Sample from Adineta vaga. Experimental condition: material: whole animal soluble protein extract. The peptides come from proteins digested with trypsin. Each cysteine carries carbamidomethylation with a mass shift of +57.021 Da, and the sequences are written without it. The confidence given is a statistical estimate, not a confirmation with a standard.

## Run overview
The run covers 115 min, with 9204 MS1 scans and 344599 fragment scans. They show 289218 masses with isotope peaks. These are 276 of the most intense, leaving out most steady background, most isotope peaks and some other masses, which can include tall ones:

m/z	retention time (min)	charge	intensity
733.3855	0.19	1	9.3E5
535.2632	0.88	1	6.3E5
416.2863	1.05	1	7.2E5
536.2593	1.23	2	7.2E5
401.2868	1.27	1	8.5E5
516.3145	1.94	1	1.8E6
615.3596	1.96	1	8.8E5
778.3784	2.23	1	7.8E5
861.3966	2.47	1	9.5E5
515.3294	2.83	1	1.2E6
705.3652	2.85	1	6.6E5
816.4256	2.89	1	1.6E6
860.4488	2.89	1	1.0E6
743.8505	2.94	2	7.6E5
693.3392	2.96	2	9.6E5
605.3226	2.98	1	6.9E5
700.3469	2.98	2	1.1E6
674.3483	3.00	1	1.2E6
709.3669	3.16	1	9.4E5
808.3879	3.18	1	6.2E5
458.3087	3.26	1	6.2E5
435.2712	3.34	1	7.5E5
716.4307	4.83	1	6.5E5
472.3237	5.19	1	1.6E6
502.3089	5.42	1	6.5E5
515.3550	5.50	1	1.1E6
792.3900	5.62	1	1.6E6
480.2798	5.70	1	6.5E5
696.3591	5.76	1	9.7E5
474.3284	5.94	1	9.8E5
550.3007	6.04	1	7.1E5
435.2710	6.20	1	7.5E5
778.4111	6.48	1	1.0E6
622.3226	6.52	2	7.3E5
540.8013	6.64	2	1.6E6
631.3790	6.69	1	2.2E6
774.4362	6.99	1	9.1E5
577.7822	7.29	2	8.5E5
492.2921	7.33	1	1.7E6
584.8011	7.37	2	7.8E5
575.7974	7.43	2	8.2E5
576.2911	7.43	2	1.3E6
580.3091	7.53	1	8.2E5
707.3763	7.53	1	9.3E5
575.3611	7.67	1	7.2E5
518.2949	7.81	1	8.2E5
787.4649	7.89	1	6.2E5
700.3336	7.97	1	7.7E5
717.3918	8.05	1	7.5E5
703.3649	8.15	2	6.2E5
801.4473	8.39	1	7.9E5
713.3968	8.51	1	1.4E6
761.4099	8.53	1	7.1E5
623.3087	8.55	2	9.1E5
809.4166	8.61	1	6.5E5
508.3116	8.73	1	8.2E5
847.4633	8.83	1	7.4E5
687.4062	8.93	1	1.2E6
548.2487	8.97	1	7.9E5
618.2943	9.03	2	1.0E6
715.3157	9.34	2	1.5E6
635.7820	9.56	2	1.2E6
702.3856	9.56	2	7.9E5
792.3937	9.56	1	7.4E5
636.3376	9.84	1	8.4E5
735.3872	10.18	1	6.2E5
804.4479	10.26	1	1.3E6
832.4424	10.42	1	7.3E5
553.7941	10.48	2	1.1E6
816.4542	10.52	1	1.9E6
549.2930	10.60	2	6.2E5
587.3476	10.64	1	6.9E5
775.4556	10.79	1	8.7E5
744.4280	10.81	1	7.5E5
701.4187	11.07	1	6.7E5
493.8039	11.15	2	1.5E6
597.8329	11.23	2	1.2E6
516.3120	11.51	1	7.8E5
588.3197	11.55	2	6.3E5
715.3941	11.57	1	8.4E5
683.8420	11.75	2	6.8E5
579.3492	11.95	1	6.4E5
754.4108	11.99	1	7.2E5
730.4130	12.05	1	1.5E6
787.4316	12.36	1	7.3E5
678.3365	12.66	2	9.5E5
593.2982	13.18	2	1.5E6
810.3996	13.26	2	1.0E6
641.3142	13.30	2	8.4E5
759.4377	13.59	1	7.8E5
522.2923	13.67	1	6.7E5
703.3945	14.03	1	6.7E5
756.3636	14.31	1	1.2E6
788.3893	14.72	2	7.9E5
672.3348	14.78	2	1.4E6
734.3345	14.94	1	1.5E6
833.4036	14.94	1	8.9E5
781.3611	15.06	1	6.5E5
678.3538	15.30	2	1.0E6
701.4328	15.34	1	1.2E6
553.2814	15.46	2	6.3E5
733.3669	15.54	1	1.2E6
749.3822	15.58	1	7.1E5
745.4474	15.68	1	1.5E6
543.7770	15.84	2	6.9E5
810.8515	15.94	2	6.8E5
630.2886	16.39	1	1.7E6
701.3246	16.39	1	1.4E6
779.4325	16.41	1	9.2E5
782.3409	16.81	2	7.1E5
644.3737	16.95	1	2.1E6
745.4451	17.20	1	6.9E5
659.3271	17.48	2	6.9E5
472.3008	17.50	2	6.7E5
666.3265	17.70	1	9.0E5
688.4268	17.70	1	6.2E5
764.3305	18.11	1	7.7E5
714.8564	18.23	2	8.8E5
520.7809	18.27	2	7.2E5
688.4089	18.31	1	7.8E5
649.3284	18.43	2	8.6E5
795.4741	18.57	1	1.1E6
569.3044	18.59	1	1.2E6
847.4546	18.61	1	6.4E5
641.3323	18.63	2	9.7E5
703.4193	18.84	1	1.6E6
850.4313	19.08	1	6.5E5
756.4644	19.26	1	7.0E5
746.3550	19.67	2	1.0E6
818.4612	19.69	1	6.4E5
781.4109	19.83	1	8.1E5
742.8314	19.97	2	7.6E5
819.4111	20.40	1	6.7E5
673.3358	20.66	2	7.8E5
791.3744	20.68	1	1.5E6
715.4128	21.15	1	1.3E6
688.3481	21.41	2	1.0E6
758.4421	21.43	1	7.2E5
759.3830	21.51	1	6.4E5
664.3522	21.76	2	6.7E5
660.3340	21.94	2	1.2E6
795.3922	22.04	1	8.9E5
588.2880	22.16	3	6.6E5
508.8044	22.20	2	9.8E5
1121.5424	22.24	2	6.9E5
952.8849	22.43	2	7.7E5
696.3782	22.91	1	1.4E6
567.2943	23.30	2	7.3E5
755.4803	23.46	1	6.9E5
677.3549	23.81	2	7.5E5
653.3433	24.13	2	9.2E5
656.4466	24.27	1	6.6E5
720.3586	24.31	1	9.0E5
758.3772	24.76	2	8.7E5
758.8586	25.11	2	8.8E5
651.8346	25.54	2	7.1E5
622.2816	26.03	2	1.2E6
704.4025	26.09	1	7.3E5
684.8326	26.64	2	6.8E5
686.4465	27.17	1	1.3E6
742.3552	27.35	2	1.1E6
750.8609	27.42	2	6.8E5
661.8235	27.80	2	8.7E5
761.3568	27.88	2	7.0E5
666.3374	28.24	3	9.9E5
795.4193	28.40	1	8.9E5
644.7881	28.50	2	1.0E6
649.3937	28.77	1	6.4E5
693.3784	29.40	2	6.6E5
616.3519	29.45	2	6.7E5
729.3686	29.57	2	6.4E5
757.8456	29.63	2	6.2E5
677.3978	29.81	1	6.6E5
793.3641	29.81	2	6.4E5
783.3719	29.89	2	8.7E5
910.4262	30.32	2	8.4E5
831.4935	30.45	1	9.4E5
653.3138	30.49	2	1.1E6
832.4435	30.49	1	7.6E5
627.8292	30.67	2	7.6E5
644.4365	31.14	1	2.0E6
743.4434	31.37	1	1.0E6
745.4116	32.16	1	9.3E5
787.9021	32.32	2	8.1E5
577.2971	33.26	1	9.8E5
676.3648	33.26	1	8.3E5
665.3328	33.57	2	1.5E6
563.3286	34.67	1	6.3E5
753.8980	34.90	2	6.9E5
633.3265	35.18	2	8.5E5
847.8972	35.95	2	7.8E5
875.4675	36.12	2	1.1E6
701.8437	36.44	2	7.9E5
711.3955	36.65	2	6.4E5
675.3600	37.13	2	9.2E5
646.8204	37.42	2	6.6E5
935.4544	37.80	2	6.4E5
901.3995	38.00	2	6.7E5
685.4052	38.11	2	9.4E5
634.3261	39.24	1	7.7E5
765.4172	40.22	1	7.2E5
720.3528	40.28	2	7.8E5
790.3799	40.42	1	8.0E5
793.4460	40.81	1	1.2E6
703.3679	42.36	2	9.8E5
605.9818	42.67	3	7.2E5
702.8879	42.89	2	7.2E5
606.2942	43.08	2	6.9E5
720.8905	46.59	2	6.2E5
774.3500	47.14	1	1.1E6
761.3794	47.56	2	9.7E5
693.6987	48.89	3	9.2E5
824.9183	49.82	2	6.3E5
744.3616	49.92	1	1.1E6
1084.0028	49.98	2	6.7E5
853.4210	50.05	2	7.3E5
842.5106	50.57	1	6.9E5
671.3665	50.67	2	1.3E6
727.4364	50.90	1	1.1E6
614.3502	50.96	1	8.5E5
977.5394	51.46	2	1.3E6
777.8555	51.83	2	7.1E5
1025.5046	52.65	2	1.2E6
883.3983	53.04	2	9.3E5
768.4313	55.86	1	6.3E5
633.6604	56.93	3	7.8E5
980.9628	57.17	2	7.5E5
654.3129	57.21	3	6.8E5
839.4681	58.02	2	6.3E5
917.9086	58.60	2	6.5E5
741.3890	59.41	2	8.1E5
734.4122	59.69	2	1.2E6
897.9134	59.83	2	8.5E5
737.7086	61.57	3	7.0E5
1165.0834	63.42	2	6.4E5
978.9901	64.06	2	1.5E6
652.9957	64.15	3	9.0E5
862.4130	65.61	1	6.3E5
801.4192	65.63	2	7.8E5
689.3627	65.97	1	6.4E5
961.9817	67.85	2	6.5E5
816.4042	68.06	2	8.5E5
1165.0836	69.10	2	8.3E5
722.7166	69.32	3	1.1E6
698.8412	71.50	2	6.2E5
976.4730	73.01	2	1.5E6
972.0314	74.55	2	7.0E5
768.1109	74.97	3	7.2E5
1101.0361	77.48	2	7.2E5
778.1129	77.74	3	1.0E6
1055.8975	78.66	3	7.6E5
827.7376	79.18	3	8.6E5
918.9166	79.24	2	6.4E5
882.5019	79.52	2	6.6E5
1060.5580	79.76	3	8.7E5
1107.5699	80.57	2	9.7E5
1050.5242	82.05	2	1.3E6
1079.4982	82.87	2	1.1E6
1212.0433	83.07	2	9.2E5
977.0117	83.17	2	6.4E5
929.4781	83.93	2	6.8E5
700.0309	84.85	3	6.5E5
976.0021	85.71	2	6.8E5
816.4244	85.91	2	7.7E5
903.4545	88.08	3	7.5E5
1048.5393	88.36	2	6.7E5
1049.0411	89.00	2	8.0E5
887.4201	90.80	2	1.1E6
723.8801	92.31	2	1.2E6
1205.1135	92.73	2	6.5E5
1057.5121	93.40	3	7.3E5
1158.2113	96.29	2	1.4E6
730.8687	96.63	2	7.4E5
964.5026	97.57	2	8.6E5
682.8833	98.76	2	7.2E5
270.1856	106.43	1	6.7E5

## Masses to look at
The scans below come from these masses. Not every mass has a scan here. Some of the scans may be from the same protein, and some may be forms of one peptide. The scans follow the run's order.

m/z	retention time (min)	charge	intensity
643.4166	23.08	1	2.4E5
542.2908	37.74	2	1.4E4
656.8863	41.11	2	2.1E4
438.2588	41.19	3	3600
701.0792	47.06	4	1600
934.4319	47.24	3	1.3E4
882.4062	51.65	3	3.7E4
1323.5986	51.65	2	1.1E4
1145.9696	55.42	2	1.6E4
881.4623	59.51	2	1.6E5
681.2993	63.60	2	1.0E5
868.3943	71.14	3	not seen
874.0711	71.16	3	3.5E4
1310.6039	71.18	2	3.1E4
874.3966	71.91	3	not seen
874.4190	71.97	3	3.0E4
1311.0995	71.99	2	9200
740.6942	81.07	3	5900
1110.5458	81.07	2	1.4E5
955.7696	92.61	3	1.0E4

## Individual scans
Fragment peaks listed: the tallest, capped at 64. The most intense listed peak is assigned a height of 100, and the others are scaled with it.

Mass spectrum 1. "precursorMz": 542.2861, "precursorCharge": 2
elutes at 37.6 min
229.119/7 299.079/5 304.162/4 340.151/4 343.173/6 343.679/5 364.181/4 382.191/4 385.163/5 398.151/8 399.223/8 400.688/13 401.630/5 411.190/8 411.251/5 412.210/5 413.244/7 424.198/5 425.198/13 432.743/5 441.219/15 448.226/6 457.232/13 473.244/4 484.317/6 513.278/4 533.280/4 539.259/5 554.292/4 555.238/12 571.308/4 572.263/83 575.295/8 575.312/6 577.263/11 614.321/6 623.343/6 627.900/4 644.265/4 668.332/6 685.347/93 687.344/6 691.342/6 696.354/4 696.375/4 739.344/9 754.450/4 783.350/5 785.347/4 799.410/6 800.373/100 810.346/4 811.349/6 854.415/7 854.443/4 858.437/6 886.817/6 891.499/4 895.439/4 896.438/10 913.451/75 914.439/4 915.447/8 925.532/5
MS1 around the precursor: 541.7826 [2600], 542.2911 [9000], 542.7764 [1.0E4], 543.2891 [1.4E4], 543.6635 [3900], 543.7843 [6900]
Rank 1: AVLDIMHER [confident]
Protein: Cystathionine beta-synthase (EDS130_LOCUS18287, A0A814LM04, Adineta ricciae)
Fragment annotation:
229.119: LD internal
304.162: y2
343.173: y5 2+
382.191: IMH internal
398.151: MHE internal
399.223: b4
400.688: y6 2+
424.198: y3-NH3
441.219: y3
448.226: y7-H2O 2+
457.232: y7 2+
473.244: LDIM internal
533.280: parent-H2O 2+
555.238: y4-NH3
572.263: y4
685.347: y5
783.350: y6-NH3
800.373: y6
895.439: y7-H2O
896.438: y7-NH3
913.451: y7

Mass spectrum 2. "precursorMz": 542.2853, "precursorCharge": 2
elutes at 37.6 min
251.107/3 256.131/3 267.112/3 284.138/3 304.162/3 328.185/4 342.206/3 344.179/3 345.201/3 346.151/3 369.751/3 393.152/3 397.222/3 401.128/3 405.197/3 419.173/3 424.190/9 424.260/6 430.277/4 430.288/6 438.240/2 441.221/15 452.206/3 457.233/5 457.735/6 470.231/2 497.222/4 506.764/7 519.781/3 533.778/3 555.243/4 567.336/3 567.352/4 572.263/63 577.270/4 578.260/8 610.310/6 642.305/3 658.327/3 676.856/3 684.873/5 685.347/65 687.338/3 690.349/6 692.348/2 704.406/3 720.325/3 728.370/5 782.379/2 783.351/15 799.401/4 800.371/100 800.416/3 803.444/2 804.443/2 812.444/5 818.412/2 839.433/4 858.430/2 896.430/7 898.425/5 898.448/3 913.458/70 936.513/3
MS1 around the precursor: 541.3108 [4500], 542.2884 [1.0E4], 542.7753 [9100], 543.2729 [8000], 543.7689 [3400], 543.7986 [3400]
Same precursor as scan 1 and at about the same time. Shared peaks include that scan's y2, y3, y4, y5, y6, y7 and y7 2+.
Rank 1: AVLDIMHER [confident]
Protein: Cystathionine beta-synthase (EDS130_LOCUS18287, A0A814LM04, Adineta ricciae)
Fragment annotation:
304.162: y2
328.185: VLD internal
424.190: y3-NH3
441.221: y3
457.233: y7 2+
497.222: DIMH internal
506.764: y8 2+
533.778: parent-NH3 2+
572.263: y4
685.347: y5
783.351: y6-NH3
800.371: y6
896.430: y7-NH3
913.458: y7

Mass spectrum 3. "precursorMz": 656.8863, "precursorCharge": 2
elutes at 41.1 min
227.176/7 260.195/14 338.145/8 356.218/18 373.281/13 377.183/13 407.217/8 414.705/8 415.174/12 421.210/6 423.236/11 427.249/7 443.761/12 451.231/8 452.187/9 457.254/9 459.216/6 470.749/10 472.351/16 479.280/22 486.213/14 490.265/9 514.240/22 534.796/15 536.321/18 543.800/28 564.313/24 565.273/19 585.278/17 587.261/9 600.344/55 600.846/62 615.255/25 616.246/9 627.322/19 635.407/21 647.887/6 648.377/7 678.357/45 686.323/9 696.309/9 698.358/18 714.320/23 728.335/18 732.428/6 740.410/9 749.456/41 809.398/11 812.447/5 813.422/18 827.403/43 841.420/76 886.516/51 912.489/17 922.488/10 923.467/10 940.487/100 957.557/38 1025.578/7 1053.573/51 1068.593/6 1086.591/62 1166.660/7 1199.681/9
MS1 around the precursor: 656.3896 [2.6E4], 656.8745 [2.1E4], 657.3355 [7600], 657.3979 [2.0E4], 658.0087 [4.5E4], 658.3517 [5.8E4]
Rank 1: ILEAHNYVIIK [confident]
Protein: Cystathionine beta-synthase (EDS130_LOCUS18287, A0A814LM04, Adineta ricciae)
Fragment annotation:
227.176: b2
260.195: y2
338.145: EAH internal
356.218: b3
373.281: y3
377.183: NYV internal
415.174: HNY internal
421.210: b7 2+
427.249: b4
443.761: y7 2+
451.231: LEAH internal
452.187: EAHN internal
470.749: b8 2+
472.351: y4
479.280: y8 2+
486.213: AHNY internal
490.265: NYVI internal
514.240: HNYV internal
534.796: y9-H2O 2+
536.321: a5
543.800: y9 2+
564.313: b5
600.344: y10 2+
600.846: y10 2+ M+1
635.407: y5
647.887: parent-H2O 2+
648.377: parent-NH3 2+
678.357: b6
732.428: y6-NH3
749.456: y6
813.422: a7
841.420: b7
886.516: y7
912.489: a8
922.488: b8-H2O
923.467: b8-NH3
940.487: b8
957.557: y8
1025.578: a9
1053.573: b9
1068.593: y9-H2O
1086.591: y9
1166.660: b10
1199.681: y10

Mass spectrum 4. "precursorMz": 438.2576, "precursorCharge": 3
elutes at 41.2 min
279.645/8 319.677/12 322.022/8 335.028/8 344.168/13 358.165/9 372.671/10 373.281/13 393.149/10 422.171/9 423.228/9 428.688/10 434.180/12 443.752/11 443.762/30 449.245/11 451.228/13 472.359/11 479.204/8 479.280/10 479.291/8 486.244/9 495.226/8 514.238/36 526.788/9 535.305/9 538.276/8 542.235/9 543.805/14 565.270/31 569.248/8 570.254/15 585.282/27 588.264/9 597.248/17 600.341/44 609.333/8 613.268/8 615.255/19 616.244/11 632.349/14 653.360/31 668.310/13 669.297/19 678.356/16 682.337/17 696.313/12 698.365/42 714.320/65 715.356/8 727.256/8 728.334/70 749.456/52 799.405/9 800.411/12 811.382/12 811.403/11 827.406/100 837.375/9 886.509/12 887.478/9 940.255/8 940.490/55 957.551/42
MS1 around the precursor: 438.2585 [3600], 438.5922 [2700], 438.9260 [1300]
The same neutral mass as scan 3, at another charge and at about the same time. Recurring here: scan 3's y3, y6, y7, y7 2+, y8, y8 2+, y9 2+ and y10 2+.
Rank 1: ILEAHNYVIIK [confident]
Protein: Cystathionine beta-synthase (EDS130_LOCUS18287, A0A814LM04, Adineta ricciae)
Fragment annotation:
373.281: y3
443.762: y7 2+
451.228: LEAH internal
479.280: y8 2+
514.238: HNYV internal
543.805: y9 2+
600.341: y10 2+
678.356: b6
749.456: y6
886.509: y7
940.490: b8
957.551: y8

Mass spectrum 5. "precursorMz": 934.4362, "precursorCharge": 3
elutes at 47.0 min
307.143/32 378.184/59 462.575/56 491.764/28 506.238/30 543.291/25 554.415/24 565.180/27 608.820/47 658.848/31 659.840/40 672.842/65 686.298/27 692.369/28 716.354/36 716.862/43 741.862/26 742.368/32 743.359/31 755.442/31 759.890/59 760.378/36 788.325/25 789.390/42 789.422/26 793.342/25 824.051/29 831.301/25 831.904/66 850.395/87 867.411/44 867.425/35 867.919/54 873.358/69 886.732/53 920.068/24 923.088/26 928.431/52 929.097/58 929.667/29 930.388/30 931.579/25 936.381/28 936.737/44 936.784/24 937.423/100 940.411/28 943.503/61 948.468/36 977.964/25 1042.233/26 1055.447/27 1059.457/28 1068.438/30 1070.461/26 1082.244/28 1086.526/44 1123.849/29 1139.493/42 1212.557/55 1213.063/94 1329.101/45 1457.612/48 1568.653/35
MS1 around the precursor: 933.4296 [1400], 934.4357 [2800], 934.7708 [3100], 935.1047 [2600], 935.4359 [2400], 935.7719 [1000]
Rank 1: RLLKDEGMLCGASSGSAMSCAIQACK [tentative]; else RLIKDEGMLCGASSGSAMSCAIQACK [tentative]
Protein: Cystathionine beta-synthase (EDS130_LOCUS18287, A0A814LM04, Adineta ricciae)
Fragment annotation (first sequence):
307.143: y2
378.184: y3
506.238: y4
608.820: b10 2+
672.842: b12 2+
716.354: b13 2+
716.862: b13 2+ M+1
755.442: b6
793.342: y16 2+
831.904: b16 2+
850.395: y7
867.425: b17 2+
873.358: y17 2+
928.431: parent-H2O 3+
937.423: y8
943.503: b8
1139.493: y10
1212.557: b23 2+
1213.063: b23 2+ M+1
1457.612: y14
1568.653: y16-NH3

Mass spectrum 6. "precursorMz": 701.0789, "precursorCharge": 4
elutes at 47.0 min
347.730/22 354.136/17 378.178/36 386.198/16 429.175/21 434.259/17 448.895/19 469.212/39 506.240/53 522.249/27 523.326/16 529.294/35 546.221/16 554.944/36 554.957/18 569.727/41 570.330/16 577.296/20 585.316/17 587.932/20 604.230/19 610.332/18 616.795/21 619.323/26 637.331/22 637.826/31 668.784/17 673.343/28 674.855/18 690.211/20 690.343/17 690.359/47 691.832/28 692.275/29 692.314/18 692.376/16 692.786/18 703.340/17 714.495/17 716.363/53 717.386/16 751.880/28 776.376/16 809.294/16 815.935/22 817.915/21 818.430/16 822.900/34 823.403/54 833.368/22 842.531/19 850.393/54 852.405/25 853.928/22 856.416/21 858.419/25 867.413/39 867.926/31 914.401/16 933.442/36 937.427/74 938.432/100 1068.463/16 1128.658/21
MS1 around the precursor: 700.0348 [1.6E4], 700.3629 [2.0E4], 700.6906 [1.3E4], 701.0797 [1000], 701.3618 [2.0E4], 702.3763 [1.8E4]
Rank 1: RLLKDEGMLCGASSGSAMSCAIQACK [tentative]; else RLIKDEGMLCGASSGSAMSCAIQACK [tentative]
Protein: Cystathionine beta-synthase (EDS130_LOCUS18287, A0A814LM04, Adineta ricciae)
Fragment annotation (first sequence):
378.178: y3
448.895: b12 3+
469.212: y8 2+
506.240: y4
554.944: b16 3+
619.323: y5
637.331: b11 2+
673.343: y6-NH3
690.359: y6
716.363: b13 2+
822.900: b16-H2O 2+
823.403: b16-NH3 2+
833.368: y7-NH3
850.393: y7
858.419: b17-H2O 2+
867.413: b17 2+
937.427: y8
1068.463: y9

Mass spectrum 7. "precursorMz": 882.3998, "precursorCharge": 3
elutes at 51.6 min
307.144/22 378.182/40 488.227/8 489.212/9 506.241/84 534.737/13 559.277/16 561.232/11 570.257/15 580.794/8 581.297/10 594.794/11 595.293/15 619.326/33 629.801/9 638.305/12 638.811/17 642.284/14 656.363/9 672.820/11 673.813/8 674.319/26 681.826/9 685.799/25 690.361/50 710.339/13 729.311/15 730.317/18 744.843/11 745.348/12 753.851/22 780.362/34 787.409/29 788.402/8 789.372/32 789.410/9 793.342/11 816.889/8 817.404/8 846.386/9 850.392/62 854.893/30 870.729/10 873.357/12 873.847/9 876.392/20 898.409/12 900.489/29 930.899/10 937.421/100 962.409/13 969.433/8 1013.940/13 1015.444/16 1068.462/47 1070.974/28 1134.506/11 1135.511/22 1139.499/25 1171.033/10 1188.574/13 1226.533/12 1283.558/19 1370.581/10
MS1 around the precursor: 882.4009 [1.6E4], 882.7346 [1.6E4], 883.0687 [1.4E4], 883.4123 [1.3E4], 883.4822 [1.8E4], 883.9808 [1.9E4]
Rank 1: LLKDEGMLCGASSGSAMSCAIQACK [tentative]; else LIKDEGMLCGASSGSAMSCAIQACK [tentative]
Protein: Cystathionine beta-synthase (EDS130_LOCUS18287, A0A814LM04, Adineta ricciae)
Fragment annotation (first sequence):
307.144: y2
378.182: y3
488.227: y4-H2O
489.212: y4-NH3
506.241: y4
534.737: y9 2+
559.277: b10 2+
570.257: y10 2+
594.794: b11 2+
595.293: b11 2+ M+1
619.326: y5
629.801: b12-NH3 2+
638.305: b12 2+
638.811: b12 2+ M+1
642.284: y12 2+
656.363: b6
672.820: b13-H2O 2+
681.826: b13 2+
685.799: y13 2+
690.361: y6
710.339: b14 2+
729.311: y14 2+
744.843: b15-H2O 2+
745.348: b15-NH3 2+
753.851: b15 2+
780.362: b16-H2O 2+
787.409: b7
789.372: b16 2+
793.342: y16 2+
846.386: b17-NH3 2+
850.392: y7
854.893: b17 2+
873.357: y17 2+
876.392: parent-H2O 3+
898.409: b18 2+
900.489: b8
937.421: y8
1013.940: b20 2+
1068.462: y9
1134.506: b22 2+
1139.499: y10
1188.574: b11
1226.533: y11
1283.558: y12
1370.581: y13

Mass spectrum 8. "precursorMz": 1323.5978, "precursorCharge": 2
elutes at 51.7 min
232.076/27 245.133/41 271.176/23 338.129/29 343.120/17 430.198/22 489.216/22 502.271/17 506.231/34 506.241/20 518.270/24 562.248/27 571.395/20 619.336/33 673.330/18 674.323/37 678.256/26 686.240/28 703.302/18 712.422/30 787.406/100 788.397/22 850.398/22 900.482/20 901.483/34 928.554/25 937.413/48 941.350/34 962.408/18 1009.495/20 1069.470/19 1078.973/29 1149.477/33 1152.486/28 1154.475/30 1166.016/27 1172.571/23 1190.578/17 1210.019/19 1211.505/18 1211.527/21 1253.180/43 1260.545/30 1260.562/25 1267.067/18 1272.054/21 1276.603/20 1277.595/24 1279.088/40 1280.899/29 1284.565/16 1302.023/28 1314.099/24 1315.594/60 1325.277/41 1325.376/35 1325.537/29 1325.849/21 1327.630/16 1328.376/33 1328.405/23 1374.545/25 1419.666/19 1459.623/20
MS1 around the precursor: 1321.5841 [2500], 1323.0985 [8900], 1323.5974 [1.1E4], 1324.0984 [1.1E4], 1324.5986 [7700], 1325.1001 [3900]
Rank 1: LLKDEGMLCGASSGSAMSCAIQACK selected as M+1 [tentative]; else LIKDEGMLCGASSGSAMSCAIQACK selected as M+1 [doubtful]
Protein: Cystathionine beta-synthase (EDS130_LOCUS18287, A0A814LM04, Adineta ricciae)
Fragment annotation (first sequence):
489.216: y4-NH3
506.241: y4
619.336: y5
673.330: y6-NH3
787.406: b7
850.398: y7
900.482: b8
901.483: b8 M+1
937.413: y8
1210.019: y23 2+
1314.099: parent-H2O 2+
1419.666: b14

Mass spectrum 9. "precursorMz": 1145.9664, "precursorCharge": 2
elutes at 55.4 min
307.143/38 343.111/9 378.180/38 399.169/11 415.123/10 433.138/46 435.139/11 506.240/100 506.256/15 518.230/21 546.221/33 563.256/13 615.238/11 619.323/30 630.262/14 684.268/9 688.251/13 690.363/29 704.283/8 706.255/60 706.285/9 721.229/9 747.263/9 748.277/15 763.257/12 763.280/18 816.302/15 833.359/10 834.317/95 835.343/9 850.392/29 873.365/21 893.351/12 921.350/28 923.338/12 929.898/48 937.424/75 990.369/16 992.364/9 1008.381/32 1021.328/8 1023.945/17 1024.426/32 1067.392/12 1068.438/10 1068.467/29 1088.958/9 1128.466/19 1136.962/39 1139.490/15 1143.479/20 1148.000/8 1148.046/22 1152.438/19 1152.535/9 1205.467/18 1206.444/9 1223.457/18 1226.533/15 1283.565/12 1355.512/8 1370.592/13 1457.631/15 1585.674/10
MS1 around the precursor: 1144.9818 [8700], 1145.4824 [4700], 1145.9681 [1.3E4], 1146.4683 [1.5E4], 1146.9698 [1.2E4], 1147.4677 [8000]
Rank 1: DEGMLCGASSGSAMSCAIQACK [confident]
Protein: Cystathionine beta-synthase (EDS130_LOCUS18287, A0A814LM04, Adineta ricciae)
Fragment annotation:
307.143: y2
378.180: y3
415.123: b4-H2O
433.138: b4
506.240: y4
518.230: a5
546.221: b5
619.323: y5
688.251: b6-H2O
690.363: y6
706.255: b6
763.280: b7
816.302: b8-H2O
833.359: y7-NH3
834.317: b8
850.392: y7
873.365: y17 2+
893.351: a9
921.350: b9
929.898: y18 2+
937.424: y8
990.369: b10-H2O
1008.381: b10
1023.945: y20 2+
1068.467: y9
1136.962: parent-H2O 2+
1139.490: y10
1152.438: b12
1205.467: b13-H2O
1223.457: b13
1226.533: y11
1283.565: y12
1370.592: y13
1457.631: y14
1585.674: y16

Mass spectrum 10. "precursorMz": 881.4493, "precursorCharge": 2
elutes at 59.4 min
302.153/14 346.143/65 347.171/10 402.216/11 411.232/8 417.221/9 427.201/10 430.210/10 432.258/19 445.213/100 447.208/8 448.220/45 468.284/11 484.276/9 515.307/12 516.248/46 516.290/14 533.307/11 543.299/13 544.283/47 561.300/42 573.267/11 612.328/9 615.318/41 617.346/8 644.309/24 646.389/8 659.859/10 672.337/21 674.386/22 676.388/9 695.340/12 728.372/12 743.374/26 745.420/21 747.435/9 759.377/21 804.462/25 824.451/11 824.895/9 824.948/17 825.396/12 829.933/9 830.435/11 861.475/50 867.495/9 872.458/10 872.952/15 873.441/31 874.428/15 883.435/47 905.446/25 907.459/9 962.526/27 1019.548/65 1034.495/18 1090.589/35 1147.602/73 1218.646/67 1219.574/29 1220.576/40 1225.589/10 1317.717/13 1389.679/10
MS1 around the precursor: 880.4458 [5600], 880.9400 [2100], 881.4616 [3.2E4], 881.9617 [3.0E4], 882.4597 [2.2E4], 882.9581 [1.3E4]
Rank 1: VDMVVAGAGTGGTLTGLSR [fairly confident]
Protein: Cystathionine beta-synthase (EDS130_LOCUS18287, A0A814LM04, Adineta ricciae)
Fragment annotation:
346.143: b3
427.201: b4-H2O
432.258: y4
445.213: b4
516.290: a5
533.307: y5
544.283: b5
615.318: b6
646.389: y6
672.337: b7
743.374: b8
747.435: y7
804.462: y8
861.475: y9
872.458: parent-H2O 2+
872.952: parent-NH3 2+
883.435: b10-H2O
962.526: y10
1019.548: y11
1090.589: y12
1147.602: y13
1218.646: y14
1317.717: y15

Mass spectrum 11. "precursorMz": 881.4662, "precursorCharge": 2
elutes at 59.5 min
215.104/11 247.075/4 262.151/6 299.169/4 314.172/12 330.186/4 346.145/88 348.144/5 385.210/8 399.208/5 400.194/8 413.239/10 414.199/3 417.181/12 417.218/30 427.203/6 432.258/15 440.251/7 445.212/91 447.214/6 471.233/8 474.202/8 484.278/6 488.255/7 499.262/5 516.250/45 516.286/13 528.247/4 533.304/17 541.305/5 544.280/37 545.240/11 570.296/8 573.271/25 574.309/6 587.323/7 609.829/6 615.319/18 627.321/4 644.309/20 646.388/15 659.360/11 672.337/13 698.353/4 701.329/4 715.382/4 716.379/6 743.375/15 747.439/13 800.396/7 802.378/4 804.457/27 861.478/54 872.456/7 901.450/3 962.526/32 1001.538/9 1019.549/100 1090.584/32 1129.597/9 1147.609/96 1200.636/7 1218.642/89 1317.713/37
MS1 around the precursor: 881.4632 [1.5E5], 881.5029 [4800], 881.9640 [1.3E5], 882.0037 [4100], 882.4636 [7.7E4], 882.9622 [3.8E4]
The same precursor as scan 10 and at about the same time. Shared peaks include that scan's y8, y9, y10, y11, y12, y13, y14 and y15.
Rank 1: VDMVVAGAGTGGTLTGLSR [confident]
Protein: Cystathionine beta-synthase (EDS130_LOCUS18287, A0A814LM04, Adineta ricciae)
Fragment annotation:
215.104: b2
247.075: DM internal
262.151: y2
299.169: VAGA internal
330.186: MVV internal
346.145: b3
417.218: a4
427.203: b4-H2O
432.258: y4
445.212: b4
516.286: a5
533.304: y5
544.280: b5
574.309: y13 2+
587.323: a6
609.829: y14 2+
615.319: b6
646.388: y6
659.360: y15 2+
672.337: b7
715.382: a8
743.375: b8
747.439: y7
800.396: b9
804.457: y8
861.478: y9
872.456: parent-H2O 2+
901.450: b10
962.526: y10
1001.538: y11-H2O
1019.549: y11
1090.584: y12
1129.597: y13-H2O
1147.609: y13
1200.636: y14-H2O
1218.642: y14
1317.713: y15

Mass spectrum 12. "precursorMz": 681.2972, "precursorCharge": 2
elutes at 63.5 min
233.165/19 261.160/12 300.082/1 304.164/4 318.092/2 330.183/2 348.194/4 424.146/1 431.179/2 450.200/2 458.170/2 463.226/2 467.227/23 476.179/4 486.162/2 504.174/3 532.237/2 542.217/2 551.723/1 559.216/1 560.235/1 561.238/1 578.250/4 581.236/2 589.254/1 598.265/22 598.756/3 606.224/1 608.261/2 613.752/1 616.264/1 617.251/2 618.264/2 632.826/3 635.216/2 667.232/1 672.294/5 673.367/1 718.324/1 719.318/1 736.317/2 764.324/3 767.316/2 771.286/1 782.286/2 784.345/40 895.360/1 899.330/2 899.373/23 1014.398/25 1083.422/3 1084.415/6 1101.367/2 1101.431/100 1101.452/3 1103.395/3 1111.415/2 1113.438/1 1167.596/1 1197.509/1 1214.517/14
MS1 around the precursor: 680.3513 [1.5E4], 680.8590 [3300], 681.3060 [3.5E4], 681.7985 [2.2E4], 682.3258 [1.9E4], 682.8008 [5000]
Rank 1: FLSDDWMYER [confident]
Protein: Cystathionine beta-synthase (EDS130_LOCUS18287, A0A814LM04, Adineta ricciae)
Fragment annotation:
233.165: a2
261.160: b2
300.082: SDD-H2O internal
304.164: y2
318.092: SDD internal
330.183: b3-H2O
348.194: b3
431.179: LSDD internal
450.200: y3-NH3
467.227: y3
504.174: SDDW internal
542.217: y8-H2O 2+
560.235: b5-H2O
578.250: b5
581.236: y4-NH3
598.265: y4
598.756: y9-H2O 2+
672.294: parent-H2O 2+
764.324: b6
767.316: y5-NH3
784.345: y5
895.360: b7
899.373: y6
1014.398: y7
1083.422: y8-H2O
1084.415: y8-NH3
1101.431: y8
1214.517: y9

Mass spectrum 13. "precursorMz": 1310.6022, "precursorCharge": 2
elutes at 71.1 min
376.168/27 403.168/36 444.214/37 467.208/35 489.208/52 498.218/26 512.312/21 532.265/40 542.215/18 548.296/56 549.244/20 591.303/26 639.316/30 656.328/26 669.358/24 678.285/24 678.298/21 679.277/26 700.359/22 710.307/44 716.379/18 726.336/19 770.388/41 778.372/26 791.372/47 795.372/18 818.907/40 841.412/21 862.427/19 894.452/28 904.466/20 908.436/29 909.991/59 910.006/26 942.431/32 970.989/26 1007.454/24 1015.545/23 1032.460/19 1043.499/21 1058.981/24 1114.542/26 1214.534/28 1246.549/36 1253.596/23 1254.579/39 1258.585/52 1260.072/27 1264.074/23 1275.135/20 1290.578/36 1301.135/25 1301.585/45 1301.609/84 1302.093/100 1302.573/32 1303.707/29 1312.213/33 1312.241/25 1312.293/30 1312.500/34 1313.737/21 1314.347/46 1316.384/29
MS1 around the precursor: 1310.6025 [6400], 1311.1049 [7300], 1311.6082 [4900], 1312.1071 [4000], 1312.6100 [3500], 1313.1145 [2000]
Rank 1: NPYNPIAHYDTTAEEILEACNGK [tentative]; else NPYNPIAHYDTTAEEIIEACNGK [tentative]
Protein: Cystathionine beta-synthase (EDS130_LOCUS18287, A0A814LM04, Adineta ricciae)
Fragment annotation (first sequence):
489.208: b4
549.244: y5
678.285: y6
770.388: b7
791.372: y7
904.466: y8
1253.596: y22 2+
1301.609: parent-H2O 2+
1302.093: parent-NH3 2+

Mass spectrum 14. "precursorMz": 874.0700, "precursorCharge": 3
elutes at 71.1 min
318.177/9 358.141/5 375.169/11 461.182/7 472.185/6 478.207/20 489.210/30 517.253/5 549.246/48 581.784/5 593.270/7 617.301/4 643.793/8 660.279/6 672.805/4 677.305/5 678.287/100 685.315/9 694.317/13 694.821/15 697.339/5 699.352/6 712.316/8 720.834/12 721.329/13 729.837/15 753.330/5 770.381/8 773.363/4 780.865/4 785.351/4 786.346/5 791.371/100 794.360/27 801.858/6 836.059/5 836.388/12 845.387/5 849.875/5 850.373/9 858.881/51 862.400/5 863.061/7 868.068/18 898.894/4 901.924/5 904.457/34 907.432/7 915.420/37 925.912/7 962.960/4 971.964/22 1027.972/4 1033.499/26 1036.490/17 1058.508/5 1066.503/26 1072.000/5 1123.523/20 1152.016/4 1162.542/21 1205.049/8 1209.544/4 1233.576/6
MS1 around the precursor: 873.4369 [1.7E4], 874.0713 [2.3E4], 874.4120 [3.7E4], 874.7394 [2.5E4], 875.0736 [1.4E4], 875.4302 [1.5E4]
Rank 1: NPYNPIAHYDTTAEEILEACNGK [tentative]; else NPYNPIAHYDTTAEEIIEACNGK [tentative]
Protein: Cystathionine beta-synthase (EDS130_LOCUS18287, A0A814LM04, Adineta ricciae)
Fragment annotation (first sequence):
318.177: y3
358.141: b3-NH3
375.169: b3
461.182: y4-NH3
472.185: b4-NH3
478.207: y4
489.210: b4
517.253: y9 2+
549.246: y5
593.270: b10 2+
617.301: y11 2+
643.793: b11 2+
660.279: y6-H2O
678.287: y6
685.315: b12-H2O 2+
694.317: b12 2+
694.821: b12 2+ M+1
699.352: b6
720.834: b13-H2O 2+
721.329: b13-NH3 2+
729.837: b13 2+
770.381: b7
773.363: y7-H2O
785.351: b14-H2O 2+
791.371: y7
794.360: b14 2+
836.059: y22 3+
836.388: y22 3+ M+1
849.875: b15-H2O 2+
850.373: b15-NH3 2+
858.881: b15 2+
868.068: parent-H2O 3+
904.457: y8
907.432: b8
915.420: b16 2+
925.912: y16 2+
962.960: b17-H2O 2+
971.964: b17 2+
1027.972: b18-NH3 2+
1033.499: y9
1036.490: b18 2+
1066.503: y19 2+
1072.000: b19 2+
1123.523: y20 2+
1152.016: b20 2+
1162.542: y10
1205.049: y21 2+
1233.576: y11

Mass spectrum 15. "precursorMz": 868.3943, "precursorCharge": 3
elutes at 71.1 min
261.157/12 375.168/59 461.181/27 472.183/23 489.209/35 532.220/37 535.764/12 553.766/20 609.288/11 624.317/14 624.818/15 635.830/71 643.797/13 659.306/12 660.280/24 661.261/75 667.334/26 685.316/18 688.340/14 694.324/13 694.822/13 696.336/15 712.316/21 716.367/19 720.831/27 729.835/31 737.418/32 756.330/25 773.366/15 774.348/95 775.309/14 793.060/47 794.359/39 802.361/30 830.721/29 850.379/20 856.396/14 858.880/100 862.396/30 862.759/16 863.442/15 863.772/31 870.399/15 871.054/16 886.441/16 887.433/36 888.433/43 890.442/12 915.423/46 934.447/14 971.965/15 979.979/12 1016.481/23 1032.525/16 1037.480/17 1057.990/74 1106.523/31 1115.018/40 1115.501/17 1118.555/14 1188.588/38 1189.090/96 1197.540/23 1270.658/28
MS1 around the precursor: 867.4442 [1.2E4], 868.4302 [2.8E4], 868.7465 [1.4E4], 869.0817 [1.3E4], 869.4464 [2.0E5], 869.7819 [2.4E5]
Rank 1: NPYNPIAHYDTTAEEILEACN(-17.03)GK [tentative]; else NPYNPIAHYDTTAEEIIEACN(-17.03)GK [doubtful]
Protein: Cystathionine beta-synthase (EDS130_LOCUS18287, A0A814LM04, Adineta ricciae), if the peptide is right
Fragment annotation (first sequence):
375.168: b3
461.181: y4
472.183: b4-NH3
489.209: b4
532.220: y5
535.764: b9 2+
643.797: b11 2+
659.306: y12 2+
661.261: y6
685.316: b12-H2O 2+
694.324: b12 2+
694.822: b12 2+ M+1
720.831: b13-H2O 2+
729.835: b13 2+
756.330: y7-H2O
774.348: y7
794.359: b14 2+
858.880: b15 2+
862.396: parent-H2O 3+
870.399: y8-NH3
887.433: y8
915.423: b16 2+
971.965: b17 2+
1016.481: y9
1057.990: y19 2+
1115.018: y20 2+

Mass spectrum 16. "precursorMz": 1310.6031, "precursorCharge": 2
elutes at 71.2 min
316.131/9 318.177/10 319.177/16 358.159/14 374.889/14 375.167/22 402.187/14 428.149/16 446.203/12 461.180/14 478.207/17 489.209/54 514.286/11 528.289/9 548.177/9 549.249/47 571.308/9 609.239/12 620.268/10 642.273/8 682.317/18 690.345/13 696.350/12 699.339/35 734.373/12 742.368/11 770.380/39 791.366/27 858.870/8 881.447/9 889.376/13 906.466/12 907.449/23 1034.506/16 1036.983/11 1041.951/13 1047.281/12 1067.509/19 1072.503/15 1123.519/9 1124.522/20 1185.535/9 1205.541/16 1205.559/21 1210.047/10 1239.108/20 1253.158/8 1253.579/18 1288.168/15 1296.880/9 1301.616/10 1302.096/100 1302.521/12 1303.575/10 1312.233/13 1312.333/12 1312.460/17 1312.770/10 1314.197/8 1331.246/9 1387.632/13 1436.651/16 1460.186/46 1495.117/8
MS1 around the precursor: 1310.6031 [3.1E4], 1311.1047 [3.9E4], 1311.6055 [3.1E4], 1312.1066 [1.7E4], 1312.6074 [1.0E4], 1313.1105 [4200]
Rank 1: NPYNPIAHYDTTAEEILEACNGK [tentative]; else NPYNPIAHYDTTAEEIIEACNGK [tentative]
Protein: Cystathionine beta-synthase (EDS130_LOCUS18287, A0A814LM04, Adineta ricciae)
Fragment annotation (first sequence):
318.177: y3
375.167: b3
461.180: y4-NH3
478.207: y4
489.209: b4
549.249: y5
682.317: b6-NH3
699.339: b6
770.380: b7
791.366: y7
858.870: b15 2+
907.449: b8
1123.519: y20 2+
1185.535: b10
1253.579: y22 2+
1301.616: parent-H2O 2+
1302.096: parent-NH3 2+
1387.632: b12

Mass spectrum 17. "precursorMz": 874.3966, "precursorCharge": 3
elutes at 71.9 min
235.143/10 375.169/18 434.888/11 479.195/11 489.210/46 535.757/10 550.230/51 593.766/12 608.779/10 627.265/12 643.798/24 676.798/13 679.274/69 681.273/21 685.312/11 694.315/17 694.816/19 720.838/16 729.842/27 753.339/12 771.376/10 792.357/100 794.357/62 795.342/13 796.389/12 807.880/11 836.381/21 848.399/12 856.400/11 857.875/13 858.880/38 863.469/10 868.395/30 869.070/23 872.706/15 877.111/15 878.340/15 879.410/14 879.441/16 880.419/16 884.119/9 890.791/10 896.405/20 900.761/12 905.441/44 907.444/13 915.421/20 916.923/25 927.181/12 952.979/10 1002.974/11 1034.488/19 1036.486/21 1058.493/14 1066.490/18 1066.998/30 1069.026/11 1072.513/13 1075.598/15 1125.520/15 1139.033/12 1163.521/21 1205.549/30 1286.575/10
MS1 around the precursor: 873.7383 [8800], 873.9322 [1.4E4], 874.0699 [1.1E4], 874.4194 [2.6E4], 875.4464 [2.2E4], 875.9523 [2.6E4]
Rank 1: NPYNPIAHYDTTAEEILEACN(+0.98)GK [leaning]; else NPYNPIAHYDTTAEEIIEACN(+0.98)GK [doubtful]
Protein: Cystathionine beta-synthase (EDS130_LOCUS18287, A0A814LM04, Adineta ricciae)
Fragment annotation (first sequence):
375.169: b3
479.195: y4
489.210: b4
535.757: b9 2+
550.230: y5
608.779: y11-H2O 2+
643.798: b11 2+
679.274: y6
685.312: b12-H2O 2+
694.315: b12 2+
694.816: b12 2+ M+1
720.838: b13-H2O 2+
729.842: b13 2+
792.357: y7
794.357: b14 2+
836.381: y22 3+
857.875: y15 2+
858.880: b15 2+
868.395: parent-H2O 3+
905.441: y8
907.444: b8
915.421: b16 2+
1034.488: y9
1036.486: b18 2+
1058.493: y19-NH3 2+
1066.998: y19 2+
1163.521: y10
1205.549: y21 2+
1286.575: b11

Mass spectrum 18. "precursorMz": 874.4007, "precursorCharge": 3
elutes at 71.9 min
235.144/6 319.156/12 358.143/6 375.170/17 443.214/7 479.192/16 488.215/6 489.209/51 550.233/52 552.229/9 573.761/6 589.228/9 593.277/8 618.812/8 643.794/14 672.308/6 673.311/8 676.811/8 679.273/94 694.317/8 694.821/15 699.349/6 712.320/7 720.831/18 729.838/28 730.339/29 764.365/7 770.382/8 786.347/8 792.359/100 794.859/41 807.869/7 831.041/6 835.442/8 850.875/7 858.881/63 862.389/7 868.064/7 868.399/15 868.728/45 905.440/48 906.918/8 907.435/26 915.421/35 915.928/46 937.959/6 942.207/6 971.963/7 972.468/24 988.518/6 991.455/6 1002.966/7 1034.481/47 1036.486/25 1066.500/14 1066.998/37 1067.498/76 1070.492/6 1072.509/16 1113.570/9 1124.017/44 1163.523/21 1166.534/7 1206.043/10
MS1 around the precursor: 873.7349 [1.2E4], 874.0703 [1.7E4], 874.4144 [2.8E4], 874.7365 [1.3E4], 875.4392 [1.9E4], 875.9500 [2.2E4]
Rank 1: NPYNPIAHYDTTAEEILEACN(+0.98)GK [leaning]; else NPYNPIAHYDTTAEEIIEACN(+0.98)GK [doubtful]
Protein: Cystathionine beta-synthase (EDS130_LOCUS18287, A0A814LM04, Adineta ricciae)
Fragment annotation (first sequence):
319.156: y3
358.143: b3-NH3
375.170: b3
443.214: AEEI internal
479.192: y4
489.209: b4
550.233: y5
573.761: y10-NH3 2+
593.277: b10 2+
643.794: b11 2+
679.273: y6
694.317: b12 2+
699.349: b6
720.831: b13-H2O 2+
729.838: b13 2+
730.339: b13 2+ M+1
770.382: b7
792.359: y7
858.881: b15 2+
868.399: parent-H2O 3+
868.728: parent-NH3 3+
905.440: y8
906.918: b16-NH3 2+
907.435: b8
915.421: b16 2+
915.928: b16 2+ M+1
971.963: b17 2+
1034.481: y9
1036.486: b18 2+
1066.998: y19 2+
1067.498: y19 2+ M+1
1070.492: b9
1124.017: y20 2+
1163.523: y10

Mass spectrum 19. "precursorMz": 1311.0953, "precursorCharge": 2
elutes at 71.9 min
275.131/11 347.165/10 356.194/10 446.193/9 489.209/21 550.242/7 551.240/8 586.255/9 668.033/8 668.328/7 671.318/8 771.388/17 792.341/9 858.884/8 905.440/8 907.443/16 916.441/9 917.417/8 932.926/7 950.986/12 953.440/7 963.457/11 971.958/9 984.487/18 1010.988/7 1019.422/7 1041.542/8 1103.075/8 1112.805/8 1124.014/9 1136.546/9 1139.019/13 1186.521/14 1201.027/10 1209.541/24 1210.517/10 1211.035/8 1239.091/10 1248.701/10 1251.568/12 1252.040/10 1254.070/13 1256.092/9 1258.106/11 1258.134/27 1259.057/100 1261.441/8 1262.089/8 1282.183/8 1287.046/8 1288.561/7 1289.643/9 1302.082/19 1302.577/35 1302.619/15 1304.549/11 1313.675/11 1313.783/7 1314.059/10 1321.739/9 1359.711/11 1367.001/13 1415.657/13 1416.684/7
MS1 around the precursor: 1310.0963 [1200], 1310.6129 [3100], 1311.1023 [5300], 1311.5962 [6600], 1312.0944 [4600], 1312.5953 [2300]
Rank 1: unassigned

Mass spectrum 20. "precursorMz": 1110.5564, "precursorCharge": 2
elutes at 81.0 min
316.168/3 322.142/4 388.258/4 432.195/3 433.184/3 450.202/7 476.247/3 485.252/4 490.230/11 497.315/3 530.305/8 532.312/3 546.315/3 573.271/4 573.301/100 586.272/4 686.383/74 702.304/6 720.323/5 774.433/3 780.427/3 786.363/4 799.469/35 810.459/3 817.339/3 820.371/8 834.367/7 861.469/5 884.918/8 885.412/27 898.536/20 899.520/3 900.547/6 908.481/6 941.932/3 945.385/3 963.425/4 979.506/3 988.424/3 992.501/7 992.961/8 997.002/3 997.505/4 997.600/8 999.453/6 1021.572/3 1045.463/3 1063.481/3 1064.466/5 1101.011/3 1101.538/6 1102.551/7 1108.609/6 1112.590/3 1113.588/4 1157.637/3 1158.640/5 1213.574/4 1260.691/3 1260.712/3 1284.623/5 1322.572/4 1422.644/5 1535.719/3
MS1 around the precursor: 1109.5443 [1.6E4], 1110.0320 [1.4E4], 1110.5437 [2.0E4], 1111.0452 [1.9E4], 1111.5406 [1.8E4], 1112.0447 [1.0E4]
Rank 1: DFNLTENQTCVVILPDSVR [confident]
Protein: Cystathionine beta-synthase (EDS130_LOCUS18287, A0A814LM04, Adineta ricciae)
Fragment annotation:
476.247: y4
490.230: b4
573.271: b5-H2O
573.301: y5
686.383: y6
702.304: b6-H2O
720.323: b6
799.469: y7
817.339: b7-NH3
834.367: b7
898.536: y8
979.506: y17 2+
997.600: y9
1045.463: b9-H2O
1157.637: y10
1322.572: b11
Probable co-eluting peptide: NIWADNADVISLQYAGTGALK/2 at m/z 1110.57, with y4 388.258, b4 485.252, y8 780.427, y9 908.481, b9 999.453, y10 1021.572, y11 1108.609

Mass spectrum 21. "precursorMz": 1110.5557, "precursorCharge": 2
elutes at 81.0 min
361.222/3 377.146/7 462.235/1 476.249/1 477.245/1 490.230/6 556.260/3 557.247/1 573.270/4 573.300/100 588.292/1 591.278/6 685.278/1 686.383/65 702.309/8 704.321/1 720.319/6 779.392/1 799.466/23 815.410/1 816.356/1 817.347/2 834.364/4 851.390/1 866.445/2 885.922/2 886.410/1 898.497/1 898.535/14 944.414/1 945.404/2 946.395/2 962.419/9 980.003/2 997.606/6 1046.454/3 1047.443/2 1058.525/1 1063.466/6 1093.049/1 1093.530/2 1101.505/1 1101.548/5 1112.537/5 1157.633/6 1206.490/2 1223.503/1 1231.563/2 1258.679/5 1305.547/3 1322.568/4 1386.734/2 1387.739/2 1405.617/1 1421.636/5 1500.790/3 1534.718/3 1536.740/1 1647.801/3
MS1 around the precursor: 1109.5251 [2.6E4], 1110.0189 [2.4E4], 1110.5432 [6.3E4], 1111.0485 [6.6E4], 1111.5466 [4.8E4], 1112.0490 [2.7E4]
The same precursor as scan 20 and at about the same time. The peaks in common include scan 20's b11, y4, y5, y6, y7, y8, y9 and y10.
Rank 1: DFNLTENQTCVVILPDSVR [confident]
Protein: Cystathionine beta-synthase (EDS130_LOCUS18287, A0A814LM04, Adineta ricciae)
Fragment annotation:
361.222: y3
377.146: b3
462.235: a4
476.249: y4
490.230: b4
573.270: b5-H2O
573.300: y5
591.278: b5
686.383: y6
702.309: b6-H2O
720.319: b6
799.466: y7
815.410: y14 2+
816.356: b7-H2O
834.364: b7
898.535: y8
944.414: b8-H2O
945.404: b8-NH3
962.419: b8
997.606: y9
1046.454: b9-NH3
1063.466: b9
1101.548: parent-H2O 2+
1157.633: y10
1223.503: b10
1258.679: y11
1305.547: b11-NH3
1322.568: b11
1386.734: y12
1387.739: y12 M+1
1421.636: b12
1500.790: y13
1534.718: b13
1647.801: b14

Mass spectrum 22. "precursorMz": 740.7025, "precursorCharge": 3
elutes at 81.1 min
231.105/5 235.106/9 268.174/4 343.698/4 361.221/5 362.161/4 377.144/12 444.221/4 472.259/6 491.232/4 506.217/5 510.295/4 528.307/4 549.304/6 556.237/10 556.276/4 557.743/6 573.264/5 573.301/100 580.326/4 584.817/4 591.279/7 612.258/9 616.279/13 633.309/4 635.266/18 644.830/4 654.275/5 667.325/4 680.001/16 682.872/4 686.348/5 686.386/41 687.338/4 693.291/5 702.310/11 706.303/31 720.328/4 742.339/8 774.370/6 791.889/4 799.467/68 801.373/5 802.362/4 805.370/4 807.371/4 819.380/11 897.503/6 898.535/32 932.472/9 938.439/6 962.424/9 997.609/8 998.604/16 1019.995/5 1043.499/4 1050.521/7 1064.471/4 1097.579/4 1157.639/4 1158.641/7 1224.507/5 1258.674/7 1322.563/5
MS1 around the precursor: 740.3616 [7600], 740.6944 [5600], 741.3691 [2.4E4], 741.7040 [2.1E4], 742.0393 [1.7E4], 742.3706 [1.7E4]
Same neutral mass as scan 21, in a different charge state and at about the same time. The peaks in common include scan 21's y3, y5, y6, y7, y8, y9, y10 and y11.
Rank 1: DFNLTENQTCVVILPDSVR [confident]
Protein: Cystathionine beta-synthase (EDS130_LOCUS18287, A0A814LM04, Adineta ricciae)
Fragment annotation:
235.106: a2
343.698: y6 2+
361.221: y3
377.144: b3
472.259: CVVI internal
556.276: y5-NH3
573.264: b5-H2O
573.301: y5
591.279: b5
686.386: y6
702.310: b6-H2O
720.328: b6
799.467: y7
898.535: y8
962.424: b8
997.609: y9
1157.639: y10
1258.674: y11
1322.563: b11

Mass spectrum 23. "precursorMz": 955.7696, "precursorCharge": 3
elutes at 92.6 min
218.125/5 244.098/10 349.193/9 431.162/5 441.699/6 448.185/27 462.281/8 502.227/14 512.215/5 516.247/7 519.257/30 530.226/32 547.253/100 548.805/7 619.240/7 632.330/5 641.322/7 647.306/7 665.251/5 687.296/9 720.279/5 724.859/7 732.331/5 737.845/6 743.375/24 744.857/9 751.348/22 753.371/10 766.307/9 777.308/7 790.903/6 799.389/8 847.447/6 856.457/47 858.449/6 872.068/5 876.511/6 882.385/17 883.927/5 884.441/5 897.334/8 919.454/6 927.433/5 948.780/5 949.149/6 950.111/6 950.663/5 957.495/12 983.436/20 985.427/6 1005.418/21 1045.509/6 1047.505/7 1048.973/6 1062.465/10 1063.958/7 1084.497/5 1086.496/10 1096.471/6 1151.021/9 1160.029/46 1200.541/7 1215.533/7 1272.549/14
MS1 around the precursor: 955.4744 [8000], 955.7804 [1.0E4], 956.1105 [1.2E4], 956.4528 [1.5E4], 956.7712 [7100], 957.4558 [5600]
Rank 1: no peptide assigned

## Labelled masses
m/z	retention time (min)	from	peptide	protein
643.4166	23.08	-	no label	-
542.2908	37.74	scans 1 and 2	AVLDIMHER	Cystathionine beta-synthase (A0A814LM04)
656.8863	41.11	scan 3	ILEAHNYVIIK	Cystathionine beta-synthase (A0A814LM04)
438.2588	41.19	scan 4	ILEAHNYVIIK	Cystathionine beta-synthase (A0A814LM04)
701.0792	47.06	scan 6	RLLKDEGMLCGASSGSAMSCAIQACK (I or L uncertain)	Cystathionine beta-synthase (A0A814LM04)
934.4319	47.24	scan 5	RLLKDEGMLCGASSGSAMSCAIQACK (I or L uncertain)	Cystathionine beta-synthase (A0A814LM04)
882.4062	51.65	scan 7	LLKDEGMLCGASSGSAMSCAIQACK (I or L uncertain)	Cystathionine beta-synthase (A0A814LM04)
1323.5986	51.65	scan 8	LLKDEGMLCGASSGSAMSCAIQACK selected as M+1 (I or L uncertain)	Cystathionine beta-synthase (A0A814LM04)
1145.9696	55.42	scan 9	DEGMLCGASSGSAMSCAIQACK	Cystathionine beta-synthase (A0A814LM04)
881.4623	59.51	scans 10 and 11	VDMVVAGAGTGGTLTGLSR	Cystathionine beta-synthase (A0A814LM04)
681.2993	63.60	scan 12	FLSDDWMYER	Cystathionine beta-synthase (A0A814LM04)
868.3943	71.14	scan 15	NPYNPIAHYDTTAEEILEACN(-17.03)GK (uncertain)	Cystathionine beta-synthase (A0A814LM04), if the peptide is right
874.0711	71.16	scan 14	NPYNPIAHYDTTAEEILEACNGK (I or L uncertain)	Cystathionine beta-synthase (A0A814LM04)
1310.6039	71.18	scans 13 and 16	NPYNPIAHYDTTAEEILEACNGK (I or L uncertain)	Cystathionine beta-synthase (A0A814LM04)
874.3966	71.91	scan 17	NPYNPIAHYDTTAEEILEACN(+0.98)GK (I or L uncertain)	Cystathionine beta-synthase (A0A814LM04)
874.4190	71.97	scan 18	NPYNPIAHYDTTAEEILEACN(+0.98)GK (I or L uncertain)	Cystathionine beta-synthase (A0A814LM04)
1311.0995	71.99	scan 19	no label	-
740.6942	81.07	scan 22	DFNLTENQTCVVILPDSVR	Cystathionine beta-synthase (A0A814LM04)
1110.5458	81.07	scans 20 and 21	DFNLTENQTCVVILPDSVR	Cystathionine beta-synthase (A0A814LM04)
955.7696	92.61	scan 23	no label	-

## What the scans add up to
- Scans 1, 2, 3, 4, 5, 6, 7, 8, 9, 10, 11, 12, 13, 14, 16, 17, 18, 20, 21 and 22: 9 peptides of Cystathionine beta-synthase (EDS130_LOCUS18287, A0A814LM04, Adineta ricciae). These scans cover residues 1275-1316, 1387-1431, 1437-1446, 1465-1473 and 1534-1544 of its 1615 residues. Scan 15 may belong here too.